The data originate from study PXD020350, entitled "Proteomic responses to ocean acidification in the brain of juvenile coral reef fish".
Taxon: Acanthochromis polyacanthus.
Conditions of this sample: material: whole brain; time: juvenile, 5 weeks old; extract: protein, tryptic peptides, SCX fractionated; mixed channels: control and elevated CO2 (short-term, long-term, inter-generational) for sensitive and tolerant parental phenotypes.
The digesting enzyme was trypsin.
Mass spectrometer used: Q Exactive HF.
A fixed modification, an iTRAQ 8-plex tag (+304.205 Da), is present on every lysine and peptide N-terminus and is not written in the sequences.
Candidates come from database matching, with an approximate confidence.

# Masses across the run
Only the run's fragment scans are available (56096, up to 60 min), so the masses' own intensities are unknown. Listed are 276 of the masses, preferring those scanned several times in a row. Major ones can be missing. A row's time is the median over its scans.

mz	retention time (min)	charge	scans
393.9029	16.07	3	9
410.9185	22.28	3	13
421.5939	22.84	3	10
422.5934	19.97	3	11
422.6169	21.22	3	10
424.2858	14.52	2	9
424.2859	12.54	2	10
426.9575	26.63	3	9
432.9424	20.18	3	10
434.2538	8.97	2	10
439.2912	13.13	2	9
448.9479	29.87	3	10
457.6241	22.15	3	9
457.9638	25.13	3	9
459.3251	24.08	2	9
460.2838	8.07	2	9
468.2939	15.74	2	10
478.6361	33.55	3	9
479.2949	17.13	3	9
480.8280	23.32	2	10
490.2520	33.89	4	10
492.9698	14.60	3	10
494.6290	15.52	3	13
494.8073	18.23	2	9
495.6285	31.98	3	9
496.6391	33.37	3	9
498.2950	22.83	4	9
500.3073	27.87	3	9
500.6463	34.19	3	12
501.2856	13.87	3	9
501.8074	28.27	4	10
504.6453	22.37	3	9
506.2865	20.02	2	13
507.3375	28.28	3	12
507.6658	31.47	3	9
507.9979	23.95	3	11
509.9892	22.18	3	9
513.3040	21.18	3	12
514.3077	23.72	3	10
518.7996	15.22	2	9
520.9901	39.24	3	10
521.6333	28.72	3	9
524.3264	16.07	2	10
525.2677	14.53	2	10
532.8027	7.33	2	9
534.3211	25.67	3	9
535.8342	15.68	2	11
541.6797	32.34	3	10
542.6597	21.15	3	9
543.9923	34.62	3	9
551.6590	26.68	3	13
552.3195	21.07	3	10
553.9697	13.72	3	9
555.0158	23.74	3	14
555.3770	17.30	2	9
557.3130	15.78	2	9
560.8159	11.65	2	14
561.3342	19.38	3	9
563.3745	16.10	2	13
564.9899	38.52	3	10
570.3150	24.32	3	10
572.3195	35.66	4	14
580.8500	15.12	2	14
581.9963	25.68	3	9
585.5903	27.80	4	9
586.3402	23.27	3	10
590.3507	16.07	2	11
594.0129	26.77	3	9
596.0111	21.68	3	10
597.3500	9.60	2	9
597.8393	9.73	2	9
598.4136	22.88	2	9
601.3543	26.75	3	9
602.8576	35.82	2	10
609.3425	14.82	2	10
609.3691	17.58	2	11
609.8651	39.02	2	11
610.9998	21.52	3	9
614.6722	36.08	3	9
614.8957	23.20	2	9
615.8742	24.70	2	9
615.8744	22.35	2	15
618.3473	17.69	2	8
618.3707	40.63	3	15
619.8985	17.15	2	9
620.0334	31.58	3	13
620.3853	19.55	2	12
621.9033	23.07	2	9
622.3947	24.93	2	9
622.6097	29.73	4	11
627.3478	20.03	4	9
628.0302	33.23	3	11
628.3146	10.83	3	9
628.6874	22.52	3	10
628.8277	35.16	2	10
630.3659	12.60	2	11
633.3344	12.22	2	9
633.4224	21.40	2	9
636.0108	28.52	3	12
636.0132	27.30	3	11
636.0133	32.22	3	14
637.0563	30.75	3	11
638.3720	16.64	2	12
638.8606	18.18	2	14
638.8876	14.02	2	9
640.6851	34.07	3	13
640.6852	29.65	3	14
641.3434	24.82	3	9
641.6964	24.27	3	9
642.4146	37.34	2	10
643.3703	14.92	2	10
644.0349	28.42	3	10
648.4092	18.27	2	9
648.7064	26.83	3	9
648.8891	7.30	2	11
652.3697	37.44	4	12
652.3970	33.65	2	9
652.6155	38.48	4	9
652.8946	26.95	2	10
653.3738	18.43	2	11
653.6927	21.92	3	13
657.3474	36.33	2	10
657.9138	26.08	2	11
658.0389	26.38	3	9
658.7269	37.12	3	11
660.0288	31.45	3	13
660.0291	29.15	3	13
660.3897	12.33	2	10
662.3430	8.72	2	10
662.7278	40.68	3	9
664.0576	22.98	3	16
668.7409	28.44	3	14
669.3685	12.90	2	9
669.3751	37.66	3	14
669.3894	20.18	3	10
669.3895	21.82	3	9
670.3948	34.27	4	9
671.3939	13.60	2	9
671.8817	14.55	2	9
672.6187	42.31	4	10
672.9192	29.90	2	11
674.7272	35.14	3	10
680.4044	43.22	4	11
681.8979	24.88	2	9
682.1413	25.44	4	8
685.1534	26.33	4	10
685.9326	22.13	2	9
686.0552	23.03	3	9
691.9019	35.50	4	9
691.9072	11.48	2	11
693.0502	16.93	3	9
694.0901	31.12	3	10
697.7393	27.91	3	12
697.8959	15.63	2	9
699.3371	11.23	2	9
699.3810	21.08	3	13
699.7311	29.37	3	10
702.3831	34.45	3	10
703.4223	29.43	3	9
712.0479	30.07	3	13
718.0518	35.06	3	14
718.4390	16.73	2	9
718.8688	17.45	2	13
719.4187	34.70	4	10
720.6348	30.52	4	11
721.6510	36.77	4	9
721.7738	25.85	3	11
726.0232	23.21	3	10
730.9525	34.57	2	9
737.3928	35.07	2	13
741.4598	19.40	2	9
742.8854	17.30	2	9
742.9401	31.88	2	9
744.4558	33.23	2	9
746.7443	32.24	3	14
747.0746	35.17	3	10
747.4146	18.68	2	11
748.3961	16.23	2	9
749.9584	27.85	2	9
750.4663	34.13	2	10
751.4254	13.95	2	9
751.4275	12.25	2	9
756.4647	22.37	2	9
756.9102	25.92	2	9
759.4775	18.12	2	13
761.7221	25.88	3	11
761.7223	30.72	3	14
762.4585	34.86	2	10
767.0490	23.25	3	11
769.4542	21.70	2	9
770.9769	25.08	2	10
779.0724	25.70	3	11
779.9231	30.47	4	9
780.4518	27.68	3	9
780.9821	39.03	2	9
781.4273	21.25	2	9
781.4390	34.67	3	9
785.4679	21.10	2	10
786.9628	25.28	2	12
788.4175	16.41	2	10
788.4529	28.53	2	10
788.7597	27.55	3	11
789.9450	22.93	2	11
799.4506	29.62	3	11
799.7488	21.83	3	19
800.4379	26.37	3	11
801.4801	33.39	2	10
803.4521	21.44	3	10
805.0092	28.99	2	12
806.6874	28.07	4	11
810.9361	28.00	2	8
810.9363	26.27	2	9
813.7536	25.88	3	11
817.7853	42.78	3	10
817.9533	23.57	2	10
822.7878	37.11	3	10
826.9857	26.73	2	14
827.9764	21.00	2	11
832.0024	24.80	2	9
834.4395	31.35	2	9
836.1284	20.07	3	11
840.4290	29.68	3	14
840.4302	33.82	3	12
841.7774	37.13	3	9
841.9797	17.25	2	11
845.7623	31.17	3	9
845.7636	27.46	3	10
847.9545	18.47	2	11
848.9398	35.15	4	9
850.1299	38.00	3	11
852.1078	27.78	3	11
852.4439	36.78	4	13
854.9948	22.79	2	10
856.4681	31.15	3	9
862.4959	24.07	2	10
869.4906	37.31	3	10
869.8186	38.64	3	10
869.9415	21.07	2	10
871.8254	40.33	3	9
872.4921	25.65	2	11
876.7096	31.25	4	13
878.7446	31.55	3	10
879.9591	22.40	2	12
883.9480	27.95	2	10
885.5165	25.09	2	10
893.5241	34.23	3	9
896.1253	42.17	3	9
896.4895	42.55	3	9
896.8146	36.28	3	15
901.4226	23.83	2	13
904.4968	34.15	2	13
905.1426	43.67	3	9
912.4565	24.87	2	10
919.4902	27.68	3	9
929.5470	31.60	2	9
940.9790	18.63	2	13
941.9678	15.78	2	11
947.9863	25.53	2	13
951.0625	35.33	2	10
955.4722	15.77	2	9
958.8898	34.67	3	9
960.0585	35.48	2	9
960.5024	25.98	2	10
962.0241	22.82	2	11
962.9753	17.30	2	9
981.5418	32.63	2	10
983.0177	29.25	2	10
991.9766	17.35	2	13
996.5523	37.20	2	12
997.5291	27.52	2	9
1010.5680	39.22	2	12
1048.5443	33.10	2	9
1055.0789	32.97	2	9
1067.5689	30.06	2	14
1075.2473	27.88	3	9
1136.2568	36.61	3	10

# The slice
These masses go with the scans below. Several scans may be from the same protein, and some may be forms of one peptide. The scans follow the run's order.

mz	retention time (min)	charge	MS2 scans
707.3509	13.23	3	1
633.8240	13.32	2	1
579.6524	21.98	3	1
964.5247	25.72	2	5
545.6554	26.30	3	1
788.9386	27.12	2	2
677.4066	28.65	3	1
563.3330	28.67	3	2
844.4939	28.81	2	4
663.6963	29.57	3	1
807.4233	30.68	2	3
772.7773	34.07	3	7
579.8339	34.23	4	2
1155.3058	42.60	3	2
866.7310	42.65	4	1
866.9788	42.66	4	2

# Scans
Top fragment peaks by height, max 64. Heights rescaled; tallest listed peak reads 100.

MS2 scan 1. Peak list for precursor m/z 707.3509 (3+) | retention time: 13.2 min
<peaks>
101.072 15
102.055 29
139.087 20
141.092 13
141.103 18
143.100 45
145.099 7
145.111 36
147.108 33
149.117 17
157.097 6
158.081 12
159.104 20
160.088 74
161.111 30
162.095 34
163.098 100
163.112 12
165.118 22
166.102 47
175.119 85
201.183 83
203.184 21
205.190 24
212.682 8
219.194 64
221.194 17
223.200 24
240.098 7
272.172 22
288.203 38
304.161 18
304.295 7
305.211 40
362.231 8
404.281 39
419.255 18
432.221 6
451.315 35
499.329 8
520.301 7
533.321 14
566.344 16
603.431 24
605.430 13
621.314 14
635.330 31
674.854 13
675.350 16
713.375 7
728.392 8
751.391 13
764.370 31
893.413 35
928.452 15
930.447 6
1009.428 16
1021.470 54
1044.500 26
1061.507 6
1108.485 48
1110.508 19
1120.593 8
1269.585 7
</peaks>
Putative IDs: not identified

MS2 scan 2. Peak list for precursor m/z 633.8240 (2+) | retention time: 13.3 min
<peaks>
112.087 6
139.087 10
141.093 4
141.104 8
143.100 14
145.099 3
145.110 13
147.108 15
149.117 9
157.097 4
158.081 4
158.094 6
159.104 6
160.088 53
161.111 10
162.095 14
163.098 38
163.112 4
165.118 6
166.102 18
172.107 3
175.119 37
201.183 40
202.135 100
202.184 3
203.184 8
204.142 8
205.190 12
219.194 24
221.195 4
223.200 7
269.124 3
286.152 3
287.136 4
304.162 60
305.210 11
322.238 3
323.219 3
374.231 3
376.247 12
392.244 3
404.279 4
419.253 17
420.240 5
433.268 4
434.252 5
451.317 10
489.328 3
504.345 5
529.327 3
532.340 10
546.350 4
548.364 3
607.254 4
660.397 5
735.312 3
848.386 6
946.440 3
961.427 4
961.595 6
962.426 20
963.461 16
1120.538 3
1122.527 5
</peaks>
Putative IDs:
- NLQGMDER | very high, 99%
Source protein: Formin binding protein 1-like (A0A3Q1FB74)
Ions assigned: 112.087 is imm. R-NH3 | 158.094 is y1-NH3 | 175.119 is y1 | 286.152 is y2-H2O | 287.136 is y2-NH3 | 304.162 is y2 | 419.253 is b1 | 504.345 is a2 | 532.340 is b2 | 607.254 is y5 | 660.397 is b3 | 735.312 is y6 | 848.386 is y7

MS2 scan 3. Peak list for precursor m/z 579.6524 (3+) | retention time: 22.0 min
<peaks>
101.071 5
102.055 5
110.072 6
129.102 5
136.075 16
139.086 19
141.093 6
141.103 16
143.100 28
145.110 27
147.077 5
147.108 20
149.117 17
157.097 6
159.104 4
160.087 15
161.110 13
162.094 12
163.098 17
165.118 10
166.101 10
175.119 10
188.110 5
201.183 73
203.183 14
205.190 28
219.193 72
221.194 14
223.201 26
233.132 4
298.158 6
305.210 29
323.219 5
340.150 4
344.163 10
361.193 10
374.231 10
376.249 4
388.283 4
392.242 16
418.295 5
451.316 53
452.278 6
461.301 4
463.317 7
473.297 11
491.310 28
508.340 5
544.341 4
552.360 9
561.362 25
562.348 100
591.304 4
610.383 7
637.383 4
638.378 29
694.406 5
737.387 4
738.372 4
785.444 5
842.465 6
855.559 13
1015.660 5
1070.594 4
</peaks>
Putative IDs: no reliable match

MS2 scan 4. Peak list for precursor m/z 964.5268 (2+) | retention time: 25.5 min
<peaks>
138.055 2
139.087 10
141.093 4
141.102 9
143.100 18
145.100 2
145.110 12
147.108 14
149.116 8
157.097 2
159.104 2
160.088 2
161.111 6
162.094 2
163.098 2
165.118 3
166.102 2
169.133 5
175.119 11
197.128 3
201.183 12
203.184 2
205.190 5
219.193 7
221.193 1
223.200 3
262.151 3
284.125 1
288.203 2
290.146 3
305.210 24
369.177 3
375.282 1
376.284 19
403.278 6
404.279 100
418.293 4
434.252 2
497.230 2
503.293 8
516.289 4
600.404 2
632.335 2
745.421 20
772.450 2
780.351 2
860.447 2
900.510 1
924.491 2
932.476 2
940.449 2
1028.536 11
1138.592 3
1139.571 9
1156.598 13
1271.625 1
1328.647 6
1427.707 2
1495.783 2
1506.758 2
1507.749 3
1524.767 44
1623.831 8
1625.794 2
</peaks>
Putative IDs:
- VPVGDQPADIESQIR | very high, 99%
Source protein: Interferon-induced GTP-binding protein Mx (A0A3Q1FAY1)
Ions assigned: 157.097 is int VG | 169.133 is int PV-CO | 175.119 is y1 | 197.128 is int PV | 284.125 is int PAD | 288.203 is y2 | 305.210 is whole tag | 369.177 is int PVGD | 376.284 is a1 | 404.279 is b1 | 503.293 is y4 | 600.404 is b3 | 632.335 is y5 | 745.421 is y6 | 772.450 is b5 | 860.447 is y7 | 900.510 is b6 | 1028.536 is y9 | 1138.592 is y10-H2O | 1139.571 is y10-NH3 | 1156.598 is y10 | 1271.625 is y11 | 1328.647 is y12 | 1427.707 is y13 | 1506.758 is y14-H2O | 1507.749 is y14-NH3 | 1524.767 is y14 | 1623.831 is b13-NH3

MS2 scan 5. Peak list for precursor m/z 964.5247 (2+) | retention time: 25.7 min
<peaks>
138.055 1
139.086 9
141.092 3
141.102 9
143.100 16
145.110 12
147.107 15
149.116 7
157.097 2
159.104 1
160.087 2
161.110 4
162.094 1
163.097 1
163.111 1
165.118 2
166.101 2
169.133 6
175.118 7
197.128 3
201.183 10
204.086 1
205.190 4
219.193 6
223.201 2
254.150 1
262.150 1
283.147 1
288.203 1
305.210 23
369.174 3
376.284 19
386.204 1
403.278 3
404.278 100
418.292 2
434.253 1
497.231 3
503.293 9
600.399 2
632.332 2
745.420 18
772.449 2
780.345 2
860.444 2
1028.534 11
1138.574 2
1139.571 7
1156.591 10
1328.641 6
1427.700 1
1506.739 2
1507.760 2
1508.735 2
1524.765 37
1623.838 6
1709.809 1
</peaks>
The same precursor as scan 4 and at about the same time. Recurring here: that scan's y5, y6, y7, y9, y10, y12, y13 and y14.
Putative IDs:
- VPVGDQPADIESQIR | very high, 99%
Source protein: Interferon-induced GTP-binding protein Mx (A0A3Q1FAY1)
Ions assigned: 157.097 is int VG | 169.133 is int PV-CO | 175.118 is y1 | 197.128 is int PV | 254.150 is int PVG | 288.203 is y2 | 305.210 is whole tag | 369.174 is int PVGD | 376.284 is a1 | 404.278 is b1 | 497.231 is int PVGDQ | 503.293 is y4 | 600.399 is b3 | 632.332 is y5 | 745.420 is y6 | 772.449 is b5 | 860.444 is y7 | 1028.534 is y9 | 1138.574 is y10-H2O | 1139.571 is y10-NH3 | 1156.591 is y10 | 1328.641 is y12 | 1427.700 is y13 | 1506.739 is y14-H2O | 1524.765 is y14

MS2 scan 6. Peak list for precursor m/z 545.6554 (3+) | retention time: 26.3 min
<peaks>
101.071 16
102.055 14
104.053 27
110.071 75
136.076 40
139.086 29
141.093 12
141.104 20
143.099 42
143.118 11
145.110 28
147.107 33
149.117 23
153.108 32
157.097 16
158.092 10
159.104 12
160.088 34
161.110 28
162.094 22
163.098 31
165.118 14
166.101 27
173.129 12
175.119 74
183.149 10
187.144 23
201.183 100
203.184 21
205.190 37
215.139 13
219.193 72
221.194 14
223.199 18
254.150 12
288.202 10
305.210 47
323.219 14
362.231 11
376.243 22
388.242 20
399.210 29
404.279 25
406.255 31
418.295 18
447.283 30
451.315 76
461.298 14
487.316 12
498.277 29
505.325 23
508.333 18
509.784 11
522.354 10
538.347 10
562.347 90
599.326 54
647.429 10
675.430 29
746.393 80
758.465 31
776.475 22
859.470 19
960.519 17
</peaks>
Putative IDs:
- TVGITLFTVSHR | very high, 99%
Source protein: ATP-binding cassette, sub-family D (ALD), member 3a (A0A3Q1FGF8)
Ions assigned: 110.071 is imm. H | 158.092 is y1-NH3 | 175.119 is y1 | 305.210 is whole tag | 399.210 is y3 | 406.255 is b1 | 487.316 is b2-H2O | 498.277 is y4 | 505.325 is b2 | 562.347 is b3 | 599.326 is y5 | 675.430 is b4 | 746.393 is y6 | 758.465 is b5-H2O | 776.475 is b5 | 859.470 is y7 | 960.519 is y8

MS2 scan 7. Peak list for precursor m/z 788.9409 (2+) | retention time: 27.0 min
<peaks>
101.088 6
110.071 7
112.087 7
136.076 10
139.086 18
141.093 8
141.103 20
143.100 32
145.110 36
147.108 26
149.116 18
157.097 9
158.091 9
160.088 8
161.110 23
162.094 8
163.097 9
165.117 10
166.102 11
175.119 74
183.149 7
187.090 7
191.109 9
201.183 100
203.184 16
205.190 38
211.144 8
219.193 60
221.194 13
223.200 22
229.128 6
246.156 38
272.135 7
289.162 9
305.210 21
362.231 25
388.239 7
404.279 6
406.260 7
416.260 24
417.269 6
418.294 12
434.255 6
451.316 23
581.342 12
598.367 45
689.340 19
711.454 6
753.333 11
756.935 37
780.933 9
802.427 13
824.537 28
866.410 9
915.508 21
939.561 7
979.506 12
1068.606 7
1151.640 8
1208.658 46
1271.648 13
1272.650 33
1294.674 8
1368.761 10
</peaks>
Putative IDs:
- GM[+15.9949]EDLIPLVNR | high, 90%
Source protein: Interferon-induced GTP-binding protein Mx (A0A3Q1FAY1)
Ions assigned: 112.087 is imm. R-NH3 | 158.091 is y1-NH3 | 175.119 is y1 | 272.135 is y2-NH3 | 289.162 is y2 | 305.210 is whole tag | 362.231 is b1 | 581.342 is y5-NH3 | 598.367 is y5 | 689.340 is b4-CH4SO | 711.454 is y6 | 753.333 is b4 | 756.935 is prec-CH4SO++ | 802.427 is b5-CH4SO | 824.537 is y7 | 915.508 is b6-CH4SO | 939.561 is y8 | 979.506 is b6 | 1068.606 is y9 | 1151.640 is y10-CH4SO

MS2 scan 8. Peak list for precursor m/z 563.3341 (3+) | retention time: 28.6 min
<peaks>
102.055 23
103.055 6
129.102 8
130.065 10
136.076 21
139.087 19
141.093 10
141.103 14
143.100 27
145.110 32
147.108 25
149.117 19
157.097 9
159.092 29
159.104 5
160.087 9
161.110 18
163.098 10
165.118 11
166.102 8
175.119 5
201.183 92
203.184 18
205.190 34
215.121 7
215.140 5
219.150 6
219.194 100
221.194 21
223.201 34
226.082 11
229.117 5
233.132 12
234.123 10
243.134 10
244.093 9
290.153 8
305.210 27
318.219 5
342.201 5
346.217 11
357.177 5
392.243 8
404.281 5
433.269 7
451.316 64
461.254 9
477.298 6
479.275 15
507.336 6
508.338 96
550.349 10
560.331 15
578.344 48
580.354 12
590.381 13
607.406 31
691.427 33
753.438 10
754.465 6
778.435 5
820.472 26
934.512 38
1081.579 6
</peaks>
Putative IDs:
- SSVLENFVGK | very high, 99%
Source protein: Interferon-induced GTP-binding protein Mx (A0A3Q1FAY1)
Ions assigned: 102.055 is imm. E | 305.210 is whole tag | 342.201 is int VLE | 357.177 is int LEN | 392.243 is b1 | 451.316 is y1 | 479.275 is b2 | 508.338 is y2 | 550.349 is a3 | 560.331 is b3-H2O | 578.344 is b3 | 590.381 is y3-NH3 | 607.406 is y3 | 691.427 is b4 | 820.472 is b5 | 934.512 is b6 | 1081.579 is b7

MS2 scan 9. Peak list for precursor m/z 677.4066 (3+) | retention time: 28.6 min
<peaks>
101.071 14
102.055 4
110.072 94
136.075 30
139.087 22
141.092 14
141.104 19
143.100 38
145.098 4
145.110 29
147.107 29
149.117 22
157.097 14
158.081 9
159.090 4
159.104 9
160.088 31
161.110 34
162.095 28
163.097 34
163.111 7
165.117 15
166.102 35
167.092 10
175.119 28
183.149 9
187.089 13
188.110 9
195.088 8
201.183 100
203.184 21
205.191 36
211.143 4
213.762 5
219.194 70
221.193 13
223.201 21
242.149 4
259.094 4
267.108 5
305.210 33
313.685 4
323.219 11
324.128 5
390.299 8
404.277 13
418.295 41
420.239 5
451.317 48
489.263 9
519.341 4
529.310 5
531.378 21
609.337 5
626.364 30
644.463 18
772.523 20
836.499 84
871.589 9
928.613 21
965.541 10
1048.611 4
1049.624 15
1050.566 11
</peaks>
Putative IDs:
- LLIQVGHEPLPPTVGR | very high, 99%
Source protein: Mitochondrial carrier 1 (A0A3Q1GKY4)
Ions assigned: 101.071 is imm. Q | 102.055 is imm. E | 110.072 is imm. H | 175.119 is y1 | 305.210 is whole tag | 313.685 is y6++ | 324.128 is int GHE | 390.299 is a1 | 418.295 is b1 | 529.310 is y5 | 531.378 is b2 | 609.337 is y6-NH3 | 626.364 is y6 | 644.463 is b3 | 772.523 is b4 | 836.499 is y8 | 871.589 is b5 | 928.613 is b6 | 965.541 is y9

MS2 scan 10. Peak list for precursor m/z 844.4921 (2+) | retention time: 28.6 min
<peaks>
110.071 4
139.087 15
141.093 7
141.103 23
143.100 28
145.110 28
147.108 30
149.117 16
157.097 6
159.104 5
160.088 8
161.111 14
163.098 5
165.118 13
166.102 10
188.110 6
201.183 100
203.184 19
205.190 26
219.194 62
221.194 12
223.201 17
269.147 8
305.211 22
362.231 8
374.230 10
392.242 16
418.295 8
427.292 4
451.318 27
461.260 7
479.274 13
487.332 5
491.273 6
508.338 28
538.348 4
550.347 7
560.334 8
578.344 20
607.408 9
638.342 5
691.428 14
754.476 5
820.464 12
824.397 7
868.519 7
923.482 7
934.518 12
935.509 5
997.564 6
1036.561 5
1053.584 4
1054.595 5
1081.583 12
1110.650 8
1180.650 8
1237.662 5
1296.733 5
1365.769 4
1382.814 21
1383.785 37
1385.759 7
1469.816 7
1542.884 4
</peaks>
Same neutral mass as scan 8, in a different charge state and at about the same time. The peaks in common include scan 8's b3, b4, b5, b6, b7, y1, y2 and y3.
Putative IDs:
- SSVLENFVGK | very high, 99%
Source protein: Interferon-induced GTP-binding protein Mx (A0A3Q1FAY1)
Ions assigned: 305.211 is whole tag | 392.242 is b1 | 451.318 is y1 | 461.260 is b2-H2O | 479.274 is b2 | 508.338 is y2 | 550.347 is a3 | 560.334 is b3-H2O | 578.344 is b3 | 607.408 is y3 | 691.428 is b4 | 754.476 is y4 | 820.464 is b5 | 868.519 is y5 | 934.518 is b6 | 997.564 is y6 | 1053.584 is a7 | 1054.595 is a7 isotope | 1081.583 is b7 | 1110.650 is y7 | 1180.650 is b8 | 1237.662 is b9 | 1296.733 is y9

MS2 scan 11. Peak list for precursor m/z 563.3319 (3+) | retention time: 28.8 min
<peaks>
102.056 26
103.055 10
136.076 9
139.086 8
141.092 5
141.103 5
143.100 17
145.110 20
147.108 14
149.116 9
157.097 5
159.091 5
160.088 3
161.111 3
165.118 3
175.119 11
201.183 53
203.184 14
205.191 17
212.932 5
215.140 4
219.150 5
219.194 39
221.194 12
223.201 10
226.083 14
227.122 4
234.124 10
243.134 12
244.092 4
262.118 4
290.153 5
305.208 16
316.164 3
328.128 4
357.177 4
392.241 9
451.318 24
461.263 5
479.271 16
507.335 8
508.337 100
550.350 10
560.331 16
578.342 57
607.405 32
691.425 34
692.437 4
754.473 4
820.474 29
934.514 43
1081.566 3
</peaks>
The same neutral mass as scan 10, at another charge and at about the same time. The peaks in common include scan 10's b4, b5, b6, b7, y1, y2, y3 and y4.
Putative IDs:
- SSVLENFVGK | very high, 99%
Source protein: Interferon-induced GTP-binding protein Mx (A0A3Q1FAY1)
Ions assigned: 102.056 is imm. E | 157.097 is int VG | 215.140 is int LE-CO | 226.083 is int EN-H2O | 234.124 is int NF-CO | 243.134 is int LE | 244.092 is int EN | 262.118 is int NF | 305.208 is whole tag | 357.177 is int LEN | 392.241 is b1 | 451.318 is y1 | 461.263 is b2-H2O | 479.271 is b2 | 508.337 is y2 | 550.350 is a3 | 560.331 is b3-H2O | 578.342 is b3 | 607.405 is y3 | 691.425 is b4 | 754.473 is y4 | 820.474 is b5 | 934.514 is b6 | 1081.566 is b7

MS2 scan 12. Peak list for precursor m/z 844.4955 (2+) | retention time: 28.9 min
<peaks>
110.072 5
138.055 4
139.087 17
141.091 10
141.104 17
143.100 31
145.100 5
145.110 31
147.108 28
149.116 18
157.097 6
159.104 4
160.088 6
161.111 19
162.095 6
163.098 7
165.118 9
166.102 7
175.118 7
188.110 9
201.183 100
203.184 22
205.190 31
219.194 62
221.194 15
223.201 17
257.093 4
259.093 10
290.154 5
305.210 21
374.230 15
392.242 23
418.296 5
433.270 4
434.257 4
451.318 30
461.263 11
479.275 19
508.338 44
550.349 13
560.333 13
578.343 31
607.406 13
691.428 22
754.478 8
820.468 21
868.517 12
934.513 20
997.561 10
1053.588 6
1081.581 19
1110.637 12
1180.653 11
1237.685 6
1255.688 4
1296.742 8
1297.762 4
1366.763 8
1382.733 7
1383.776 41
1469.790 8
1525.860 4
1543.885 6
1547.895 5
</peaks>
The same neutral mass as scan 11, in a different charge state and at about the same time. Shared peaks include that scan's b4, b5, b6, b7, y1, y2, y3 and y4.
Putative IDs:
- SSVLENFVGK | very high, 99%
Source protein: Interferon-induced GTP-binding protein Mx (A0A3Q1FAY1)
Ions assigned: 305.210 is whole tag | 392.242 is b1 | 451.318 is y1 | 461.263 is b2-H2O | 479.275 is b2 | 508.338 is y2 | 550.349 is a3 | 560.333 is b3-H2O | 578.343 is b3 | 607.406 is y3 | 691.428 is b4 | 754.478 is y4 | 820.468 is b5 | 868.517 is y5 | 934.513 is b6 | 997.561 is y6 | 1053.588 is a7 | 1081.581 is b7 | 1110.637 is y7 | 1180.653 is b8 | 1296.742 is y9

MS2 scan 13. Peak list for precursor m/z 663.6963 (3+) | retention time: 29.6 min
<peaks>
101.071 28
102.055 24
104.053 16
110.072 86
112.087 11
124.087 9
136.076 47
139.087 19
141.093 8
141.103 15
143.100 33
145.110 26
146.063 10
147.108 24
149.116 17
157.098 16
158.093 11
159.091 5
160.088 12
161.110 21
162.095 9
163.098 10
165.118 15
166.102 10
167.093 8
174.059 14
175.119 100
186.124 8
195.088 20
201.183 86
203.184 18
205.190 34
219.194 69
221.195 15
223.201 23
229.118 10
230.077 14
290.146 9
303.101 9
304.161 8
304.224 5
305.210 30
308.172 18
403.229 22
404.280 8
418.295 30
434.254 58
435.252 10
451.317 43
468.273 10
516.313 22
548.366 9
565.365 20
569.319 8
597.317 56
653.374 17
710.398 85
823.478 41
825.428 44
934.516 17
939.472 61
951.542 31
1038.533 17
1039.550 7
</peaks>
Putative IDs:
- EYLDNVQLGHILDR | very high, 99%
Source protein: ATP-binding cassette, sub-family D (ALD), member 3a (A0A3Q1FGF8)
Ions assigned: 101.071 is imm. Q | 102.055 is imm. E | 110.072 is imm. H | 112.087 is imm. R-NH3 | 136.076 is imm. Y | 158.093 is y1-NH3 | 167.093 is int GH-CO | 175.119 is y1 | 195.088 is int GH | 229.118 is int LD | 230.077 is int DN | 290.146 is y2 | 305.210 is whole tag | 308.172 is int LGH | 403.229 is y3 | 434.254 is b1 | 516.313 is y4 | 569.319 is a2 | 597.317 is b2 | 653.374 is y5 | 710.398 is b3 | 823.478 is y7 | 825.428 is b4 | 934.516 is y8-NH3 | 939.472 is b5 | 951.542 is y8 | 1038.533 is b6

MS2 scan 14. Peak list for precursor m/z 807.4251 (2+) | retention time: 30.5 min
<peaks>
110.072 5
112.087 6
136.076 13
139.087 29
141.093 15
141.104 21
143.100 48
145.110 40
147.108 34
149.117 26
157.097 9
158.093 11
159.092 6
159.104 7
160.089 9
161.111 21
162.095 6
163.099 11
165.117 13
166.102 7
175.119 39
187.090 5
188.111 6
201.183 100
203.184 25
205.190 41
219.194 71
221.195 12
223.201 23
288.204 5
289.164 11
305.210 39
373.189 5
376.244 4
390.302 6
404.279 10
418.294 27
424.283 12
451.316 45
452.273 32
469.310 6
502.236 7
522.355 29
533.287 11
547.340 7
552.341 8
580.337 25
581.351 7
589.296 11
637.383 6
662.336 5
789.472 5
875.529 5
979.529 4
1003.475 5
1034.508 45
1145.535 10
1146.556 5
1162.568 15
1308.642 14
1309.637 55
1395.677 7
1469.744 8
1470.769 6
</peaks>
Putative IDs:
- FQPFQELNMR | very high, 99%
Source protein: Leucine-rich repeat LGI family, member 3 (A0A3Q1FX09)
Ions assigned: 112.087 is imm. R-NH3 | 158.093 is y1-NH3 | 175.119 is y1 | 305.210 is whole tag | 424.283 is a1 | 533.287 is y4 | 552.341 is a2 | 580.337 is b2 | 1034.508 is y8 | 1145.535 is y9-NH3 | 1162.568 is y9

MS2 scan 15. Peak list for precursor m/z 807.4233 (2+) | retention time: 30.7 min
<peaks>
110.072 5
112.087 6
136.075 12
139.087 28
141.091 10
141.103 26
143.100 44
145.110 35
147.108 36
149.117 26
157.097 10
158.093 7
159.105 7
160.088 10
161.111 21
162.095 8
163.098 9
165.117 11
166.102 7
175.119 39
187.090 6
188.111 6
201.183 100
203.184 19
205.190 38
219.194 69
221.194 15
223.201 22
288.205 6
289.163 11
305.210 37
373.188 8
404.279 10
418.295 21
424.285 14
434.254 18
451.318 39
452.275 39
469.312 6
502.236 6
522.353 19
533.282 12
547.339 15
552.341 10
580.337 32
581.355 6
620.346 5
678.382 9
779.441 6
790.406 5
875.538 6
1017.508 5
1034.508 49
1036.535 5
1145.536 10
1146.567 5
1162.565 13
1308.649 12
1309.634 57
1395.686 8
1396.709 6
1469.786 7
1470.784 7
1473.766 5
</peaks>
Same precursor as scan 14 and at about the same time. The peaks in common include that scan's b2, y1, y4, y8 and y9.
Putative IDs:
- FQPFQELNMR | high, 90%
Source protein: Leucine-rich repeat LGI family, member 3 (A0A3Q1FX09)
Ions assigned: 112.087 is imm. R-NH3 | 158.093 is y1-NH3 | 175.119 is y1 | 305.210 is whole tag | 424.285 is a1 | 452.275 is b1 | 533.282 is y4 | 552.341 is a2 | 580.337 is b2 | 1034.508 is y8 | 1145.536 is y9-NH3 | 1162.565 is y9

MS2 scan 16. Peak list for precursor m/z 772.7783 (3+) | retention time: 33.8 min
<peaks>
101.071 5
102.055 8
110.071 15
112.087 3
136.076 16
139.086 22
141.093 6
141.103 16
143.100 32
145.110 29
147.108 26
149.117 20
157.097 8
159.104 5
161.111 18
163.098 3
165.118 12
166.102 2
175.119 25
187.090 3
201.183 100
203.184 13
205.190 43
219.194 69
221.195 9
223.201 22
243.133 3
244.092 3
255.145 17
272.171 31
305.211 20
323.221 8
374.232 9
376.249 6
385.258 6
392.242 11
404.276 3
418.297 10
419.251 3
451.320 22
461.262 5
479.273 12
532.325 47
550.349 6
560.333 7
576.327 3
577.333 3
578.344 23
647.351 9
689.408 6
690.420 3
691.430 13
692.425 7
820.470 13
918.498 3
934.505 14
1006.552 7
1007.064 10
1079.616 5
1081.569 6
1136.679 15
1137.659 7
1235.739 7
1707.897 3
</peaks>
Compared with scan 8, the neutral mass is about 628.33 Da heavier. Recurring here: scan 8's b1, b2, b3, b4, b5, b6 and b7. Moved by the same mass: scan 8's y2 to 1136.679 (y7 here), y3 to 1235.739 (y8 here).
Putative IDs:
- SSVLENFVGKDFLPR | very high, 99%
Source protein: Interferon-induced GTP-binding protein Mx (A0A3Q1FAY1)
Ions assigned: 102.055 is imm. E | 112.087 is imm. R-NH3 | 175.119 is y1 | 255.145 is y2-NH3 | 272.171 is y2 | 305.211 is whole tag | 385.258 is y3 | 392.242 is b1 | 461.262 is b2-H2O | 479.273 is b2 | 532.325 is y4 | 550.349 is a3 | 560.333 is b3-H2O | 578.344 is b3 | 647.351 is y5 | 691.430 is b4 | 820.470 is b5 | 934.505 is b6 | 1081.569 is b7 | 1136.679 is y7 | 1235.739 is y8

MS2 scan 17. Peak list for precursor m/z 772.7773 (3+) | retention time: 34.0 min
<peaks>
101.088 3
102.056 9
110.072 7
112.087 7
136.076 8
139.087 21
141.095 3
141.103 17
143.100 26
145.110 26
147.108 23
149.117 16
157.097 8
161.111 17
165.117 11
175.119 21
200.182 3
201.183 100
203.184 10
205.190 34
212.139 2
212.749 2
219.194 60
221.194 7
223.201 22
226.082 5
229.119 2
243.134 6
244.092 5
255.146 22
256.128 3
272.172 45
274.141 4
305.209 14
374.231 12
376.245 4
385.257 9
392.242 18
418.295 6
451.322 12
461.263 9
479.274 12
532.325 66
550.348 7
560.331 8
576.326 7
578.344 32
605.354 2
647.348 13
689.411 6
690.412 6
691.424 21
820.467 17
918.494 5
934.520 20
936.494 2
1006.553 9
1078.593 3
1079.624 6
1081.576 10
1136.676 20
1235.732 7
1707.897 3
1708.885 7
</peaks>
The same precursor as scan 16 and at about the same time. Recurring here: that scan's b7, y1, y2, y3, y4, y5, y7 and y8.
Putative IDs:
- SSVLENFVGKDFLPR | very high, 99%
Source protein: Interferon-induced GTP-binding protein Mx (A0A3Q1FAY1)
Ions assigned: 102.056 is imm. E | 112.087 is imm. R-NH3 | 175.119 is y1 | 255.146 is y2-NH3 | 272.172 is y2 | 385.257 is y3 | 392.242 is b1 | 461.263 is b2-H2O | 479.274 is b2 | 532.325 is y4 | 550.348 is a3 | 560.331 is b3-H2O | 578.344 is b3 | 605.354 is int GKD | 647.348 is y5 | 691.424 is b4 | 820.467 is b5 | 934.520 is b6 | 1081.576 is b7 | 1136.676 is y7 | 1235.732 is y8

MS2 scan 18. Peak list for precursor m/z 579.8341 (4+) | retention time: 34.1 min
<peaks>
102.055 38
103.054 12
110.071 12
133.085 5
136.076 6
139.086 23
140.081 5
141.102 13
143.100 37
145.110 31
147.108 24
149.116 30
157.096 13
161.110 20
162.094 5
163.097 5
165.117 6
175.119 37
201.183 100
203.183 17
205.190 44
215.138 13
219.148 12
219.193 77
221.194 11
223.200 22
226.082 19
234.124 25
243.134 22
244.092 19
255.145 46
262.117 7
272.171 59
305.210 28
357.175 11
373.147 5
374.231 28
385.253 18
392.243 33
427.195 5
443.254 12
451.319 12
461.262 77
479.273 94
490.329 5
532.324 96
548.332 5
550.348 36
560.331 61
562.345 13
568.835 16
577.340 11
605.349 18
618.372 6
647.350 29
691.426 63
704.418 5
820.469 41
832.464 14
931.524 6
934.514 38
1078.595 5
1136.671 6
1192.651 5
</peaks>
The same neutral mass as scan 17, at another charge and at about the same time. Shared peaks include that scan's b5, b6, y1, y2, y3, y4, y5 and y7.
Putative IDs:
- SSVLENFVGKDFLPR | very high, 99%
Source protein: Interferon-induced GTP-binding protein Mx (A0A3Q1FAY1)
Ions assigned: 102.055 is imm. E | 157.096 is int VG | 175.119 is y1 | 215.138 is int LE-CO | 226.082 is int EN-H2O | 234.124 is int NF-CO | 243.134 is int LE | 244.092 is int EN | 255.145 is y2-NH3 | 262.117 is int NF | 272.171 is y2 | 305.210 is whole tag | 357.175 is int LEN | 385.253 is y3 | 392.243 is b1 | 461.262 is b2-H2O | 479.273 is b2 | 490.329 is int GK | 532.324 is y4 | 548.332 is int KD | 550.348 is a3 | 560.331 is b3-H2O | 568.835 is y7++ | 618.372 is y8++ | 647.350 is y5 | 691.426 is b4 | 704.418 is int VGKD | 820.469 is b5 | 934.514 is b6 | 1136.671 is y7

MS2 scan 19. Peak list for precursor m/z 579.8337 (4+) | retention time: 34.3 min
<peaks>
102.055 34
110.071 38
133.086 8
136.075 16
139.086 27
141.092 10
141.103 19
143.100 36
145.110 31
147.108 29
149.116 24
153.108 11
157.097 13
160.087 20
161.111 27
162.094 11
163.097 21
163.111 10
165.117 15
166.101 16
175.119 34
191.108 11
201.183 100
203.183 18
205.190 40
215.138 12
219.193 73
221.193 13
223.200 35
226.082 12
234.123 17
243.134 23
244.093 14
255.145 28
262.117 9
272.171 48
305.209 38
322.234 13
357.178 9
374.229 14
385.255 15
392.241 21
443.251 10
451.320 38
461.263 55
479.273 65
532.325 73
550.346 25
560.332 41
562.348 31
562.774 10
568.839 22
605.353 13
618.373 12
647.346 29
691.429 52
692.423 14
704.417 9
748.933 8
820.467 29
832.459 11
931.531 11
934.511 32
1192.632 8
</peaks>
The same precursor as scan 18 and at about the same time. The peaks in common include scan 18's b6, y1, y2, y3, y4, y5, y7++ and y8++.
Putative IDs:
- SSVLENFVGKDFLPR | very high, 99%
Source protein: Interferon-induced GTP-binding protein Mx (A0A3Q1FAY1)
Ions assigned: 102.055 is imm. E | 175.119 is y1 | 255.145 is y2-NH3 | 272.171 is y2 | 305.209 is whole tag | 357.178 is int LEN | 385.255 is y3 | 392.241 is b1 | 461.263 is b2-H2O | 479.273 is b2 | 532.325 is y4 | 550.346 is a3 | 560.332 is b3-H2O | 568.839 is y7++ | 605.353 is int GKD | 618.373 is y8++ | 647.346 is y5 | 691.429 is b4 | 748.933 is y10++ | 820.467 is b5 | 934.511 is b6

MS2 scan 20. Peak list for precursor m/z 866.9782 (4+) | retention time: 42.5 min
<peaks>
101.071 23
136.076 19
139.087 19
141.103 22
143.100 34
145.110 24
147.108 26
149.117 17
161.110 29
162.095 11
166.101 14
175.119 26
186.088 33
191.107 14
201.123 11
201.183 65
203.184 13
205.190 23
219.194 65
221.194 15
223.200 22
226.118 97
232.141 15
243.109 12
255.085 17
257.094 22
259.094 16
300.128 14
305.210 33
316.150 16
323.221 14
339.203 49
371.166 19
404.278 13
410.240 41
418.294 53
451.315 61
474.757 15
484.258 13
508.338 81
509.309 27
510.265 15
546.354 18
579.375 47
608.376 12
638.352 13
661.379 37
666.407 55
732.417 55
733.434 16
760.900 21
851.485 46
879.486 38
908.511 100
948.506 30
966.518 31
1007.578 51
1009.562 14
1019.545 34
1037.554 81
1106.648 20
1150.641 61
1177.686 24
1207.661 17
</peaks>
Putative IDs:
- LQDAFSAIGQNASLDLPQIAVVGGQSAGK at M+1 | moderate, 80%
- LQDAFSAIGQNASLDLPQ[+0.9840]IAVVGGQSAGK | very low, 10%
- LQDAFSAIGQN[+0.9840]ASLDLPQIAVVGGQSAGK | very low, 5%
Source protein: a variant or close relative of Interferon-induced GTP-binding protein Mx (A0A3Q1FAY1)
Ions assigned (first sequence): 101.071 is imm. Q | 186.088 is int GQ | 201.123 is int SL | 226.118 is int PQ | 243.109 is int QN | 300.128 is int GQN | 305.210 is whole tag | 316.150 is int SLD | 339.203 is int LPQ | 371.166 is int GQNA | 410.240 is int PQIA | 418.294 is b1 | 451.315 is y1 | 508.338 is y2 | 509.309 is int PQIAV | 546.354 is b2 | 579.375 is y3 | 608.376 is int PQIAVV | 661.379 is b3 | 666.407 is y4 | 732.417 is b4 | 851.485 is y6 | 879.486 is b5 | 908.511 is y7 | 948.506 is b6-H2O | 966.518 is b6 | 1007.578 is y8 | 1009.562 is a7 | 1019.545 is b7-H2O | 1037.554 is b7 | 1106.648 is y9 | 1150.641 is b8 | 1177.686 is y10 | 1207.661 is b9

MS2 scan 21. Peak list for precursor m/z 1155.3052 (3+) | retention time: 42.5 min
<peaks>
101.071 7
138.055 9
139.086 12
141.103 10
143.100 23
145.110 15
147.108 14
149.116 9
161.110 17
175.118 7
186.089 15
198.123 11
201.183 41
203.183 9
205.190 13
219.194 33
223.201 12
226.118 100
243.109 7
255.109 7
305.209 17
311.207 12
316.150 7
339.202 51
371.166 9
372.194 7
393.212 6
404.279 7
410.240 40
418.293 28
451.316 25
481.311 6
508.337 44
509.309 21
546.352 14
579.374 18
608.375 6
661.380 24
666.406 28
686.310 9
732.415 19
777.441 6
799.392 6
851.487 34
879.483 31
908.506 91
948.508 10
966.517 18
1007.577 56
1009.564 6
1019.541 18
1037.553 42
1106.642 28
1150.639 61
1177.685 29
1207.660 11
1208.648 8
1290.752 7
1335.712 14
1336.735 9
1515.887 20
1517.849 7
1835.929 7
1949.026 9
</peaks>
Putative IDs:
- LQDAFSAIGQNASLDLPQIAVVGGQSAGK | very high, 99%
Source protein: a variant or close relative of Interferon-induced GTP-binding protein Mx (A0A3Q1FAY1)
Ions assigned: 101.071 is imm. Q | 186.089 is int GQ | 198.123 is int PQ-CO | 226.118 is int PQ | 243.109 is int QN | 305.209 is whole tag | 316.150 is int SLD | 339.202 is int LPQ | 371.166 is int GQNA | 410.240 is int PQIA | 418.293 is b1 | 451.316 is y1 | 508.337 is y2 | 509.309 is int PQIAV | 546.352 is b2 | 579.374 is y3 | 608.375 is int PQIAVV | 661.380 is b3 | 666.406 is y4 | 732.415 is b4 | 777.441 is y5-NH3 | 851.487 is y6 | 879.483 is b5 | 908.506 is y7 | 948.508 is b6-H2O | 966.517 is b6 | 1007.577 is y8 | 1009.564 is a7 | 1019.541 is b7-H2O | 1037.553 is b7 | 1106.642 is y9 | 1150.639 is b8 | 1177.685 is y10 | 1207.660 is b9 | 1290.752 is y11 | 1335.712 is b10 | 1515.887 is y13 | 1835.929 is b15 | 1949.026 is b16

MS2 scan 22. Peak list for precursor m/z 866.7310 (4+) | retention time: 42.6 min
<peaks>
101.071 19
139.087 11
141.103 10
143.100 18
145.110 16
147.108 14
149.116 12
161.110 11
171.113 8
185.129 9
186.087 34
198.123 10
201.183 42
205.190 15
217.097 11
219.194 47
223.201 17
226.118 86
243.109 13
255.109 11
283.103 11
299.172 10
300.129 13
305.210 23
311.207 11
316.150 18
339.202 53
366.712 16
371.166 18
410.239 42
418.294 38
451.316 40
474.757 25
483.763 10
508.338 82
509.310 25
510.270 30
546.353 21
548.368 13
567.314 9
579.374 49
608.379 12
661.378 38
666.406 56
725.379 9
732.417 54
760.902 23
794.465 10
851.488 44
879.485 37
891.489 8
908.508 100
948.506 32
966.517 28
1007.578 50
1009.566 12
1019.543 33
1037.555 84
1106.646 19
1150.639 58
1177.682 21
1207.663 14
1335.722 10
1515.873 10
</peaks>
The same neutral mass as scan 21, at another charge and at about the same time. The peaks in common include scan 21's y3, y4, y6, y7, y8, y9, y10 and y13.
Putative IDs:
- LQDAFSAIGQNASLDLPQIAVVGGQSAGK | very high, 99%
Source protein: a variant or close relative of Interferon-induced GTP-binding protein Mx (A0A3Q1FAY1)
Ions assigned: 101.071 is imm. Q | 171.113 is int IG | 185.129 is int AI | 186.087 is int GQ | 198.123 is int PQ-CO | 226.118 is int PQ | 243.109 is int QN | 299.172 is int IGQ | 300.129 is int GQN | 305.210 is whole tag | 316.150 is int SLD | 339.202 is int LPQ | 371.166 is int GQNA | 410.239 is int PQIA | 418.294 is b1 | 451.316 is y1 | 508.338 is y2 | 509.310 is int PQIAV | 546.353 is b2 | 579.374 is y3 | 608.379 is int PQIAVV | 661.378 is b3 | 666.406 is y4 | 732.417 is b4 | 794.465 is y5 | 851.488 is y6 | 879.485 is b5 | 891.489 is y7-NH3 | 908.508 is y7 | 948.506 is b6-H2O | 966.517 is b6 | 1007.578 is y8 | 1019.543 is b7-H2O | 1037.555 is b7 | 1106.646 is y9 | 1150.639 is b8 | 1177.682 is y10 | 1207.663 is b9 | 1335.722 is b10 | 1515.873 is y13

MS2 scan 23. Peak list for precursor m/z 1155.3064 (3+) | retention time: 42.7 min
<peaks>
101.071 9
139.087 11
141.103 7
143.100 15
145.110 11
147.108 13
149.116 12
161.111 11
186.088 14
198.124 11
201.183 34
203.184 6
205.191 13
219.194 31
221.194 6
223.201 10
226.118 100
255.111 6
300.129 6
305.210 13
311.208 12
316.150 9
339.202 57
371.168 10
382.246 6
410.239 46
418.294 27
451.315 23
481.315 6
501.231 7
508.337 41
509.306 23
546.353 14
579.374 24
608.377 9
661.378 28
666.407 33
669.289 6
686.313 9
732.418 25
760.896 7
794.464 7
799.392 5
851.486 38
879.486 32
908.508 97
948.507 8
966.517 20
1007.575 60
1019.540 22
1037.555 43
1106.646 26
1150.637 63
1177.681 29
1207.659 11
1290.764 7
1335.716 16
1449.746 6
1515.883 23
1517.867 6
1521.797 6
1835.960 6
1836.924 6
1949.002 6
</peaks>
The same neutral mass as scan 22, at another charge and at about the same time. Shared peaks include scan 22's y4, y5, y6, y7, y8, y9, y10 and y13.
Putative IDs:
- LQDAFSAIGQNASLDLPQIAVVGGQSAGK | very high, 99%
Source protein: a variant or close relative of Interferon-induced GTP-binding protein Mx (A0A3Q1FAY1)
Ions assigned: 101.071 is imm. Q | 186.088 is int GQ | 198.124 is int PQ-CO | 226.118 is int PQ | 300.129 is int GQN | 305.210 is whole tag | 316.150 is int SLD | 339.202 is int LPQ | 371.168 is int GQNA | 410.239 is int PQIA | 418.294 is b1 | 451.315 is y1 | 508.337 is y2 | 509.306 is int PQIAV | 546.353 is b2 | 579.374 is y3 | 608.377 is int PQIAVV | 661.378 is b3 | 666.407 is y4 | 732.418 is b4 | 794.464 is y5 | 851.486 is y6 | 879.486 is b5 | 908.508 is y7 | 948.507 is b6-H2O | 966.517 is b6 | 1007.575 is y8 | 1019.540 is b7-H2O | 1037.555 is b7 | 1106.646 is y9 | 1150.637 is b8 | 1177.681 is y10 | 1207.659 is b9 | 1290.764 is y11 | 1335.716 is b10 | 1449.746 is b11 | 1515.883 is y13

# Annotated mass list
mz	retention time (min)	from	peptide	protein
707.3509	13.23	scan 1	unknown	-
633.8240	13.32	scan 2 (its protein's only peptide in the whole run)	NLQGMDER	Formin binding protein 1-like (A0A3Q1FB74) (rests on one peptide)
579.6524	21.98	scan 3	unknown	-
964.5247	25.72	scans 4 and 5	VPVGDQPADIESQIR	Interferon-induced GTP-binding protein Mx (A0A3Q1FAY1)
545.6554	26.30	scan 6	TVGITLFTVSHR	ATP-binding cassette, sub-family D (ALD), member 3a (A0A3Q1FGF8)
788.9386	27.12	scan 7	GM[+15.9949]EDLIPLVNR	Interferon-induced GTP-binding protein Mx (A0A3Q1FAY1)
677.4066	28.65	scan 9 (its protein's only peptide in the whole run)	LLIQVGHEPLPPTVGR	Mitochondrial carrier 1 (A0A3Q1GKY4) (rests on one peptide)
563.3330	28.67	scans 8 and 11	SSVLENFVGK	Interferon-induced GTP-binding protein Mx (A0A3Q1FAY1)
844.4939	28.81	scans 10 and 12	SSVLENFVGK	Interferon-induced GTP-binding protein Mx (A0A3Q1FAY1)
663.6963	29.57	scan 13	EYLDNVQLGHILDR	ATP-binding cassette, sub-family D (ALD), member 3a (A0A3Q1FGF8)
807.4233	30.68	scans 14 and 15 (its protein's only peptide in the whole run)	FQPFQELNMR	Leucine-rich repeat LGI family, member 3 (A0A3Q1FX09) (rests on one peptide)
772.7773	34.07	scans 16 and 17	SSVLENFVGKDFLPR	Interferon-induced GTP-binding protein Mx (A0A3Q1FAY1)
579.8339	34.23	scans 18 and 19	SSVLENFVGKDFLPR	Interferon-induced GTP-binding protein Mx (A0A3Q1FAY1)
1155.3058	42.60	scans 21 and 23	LQDAFSAIGQNASLDLPQIAVVGGQSAGK	a variant or close relative of Interferon-induced GTP-binding protein Mx (A0A3Q1FAY1)
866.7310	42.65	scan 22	LQDAFSAIGQNASLDLPQIAVVGGQSAGK	a variant or close relative of Interferon-induced GTP-binding protein Mx (A0A3Q1FAY1)
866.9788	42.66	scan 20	LQDAFSAIGQNASLDLPQIAVVGGQSAGK at M+1 (uncertain)	a variant or close relative of Interferon-induced GTP-binding protein Mx (A0A3Q1FAY1)

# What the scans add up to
- Scans 4, 5, 7, 8, 10, 11, 12, 16, 17, 18, 19, 20, 21, 22 and 23: 5 peptides of Interferon-induced GTP-binding protein Mx (A0A3Q1FAY1) or of its close relatives.
- Scans 6 and 13: 2 peptides of ATP-binding cassette, sub-family D (ALD), member 3a (A0A3Q1FGF8). These scans cover residues 419-432 and 490-501 of its 534 residues.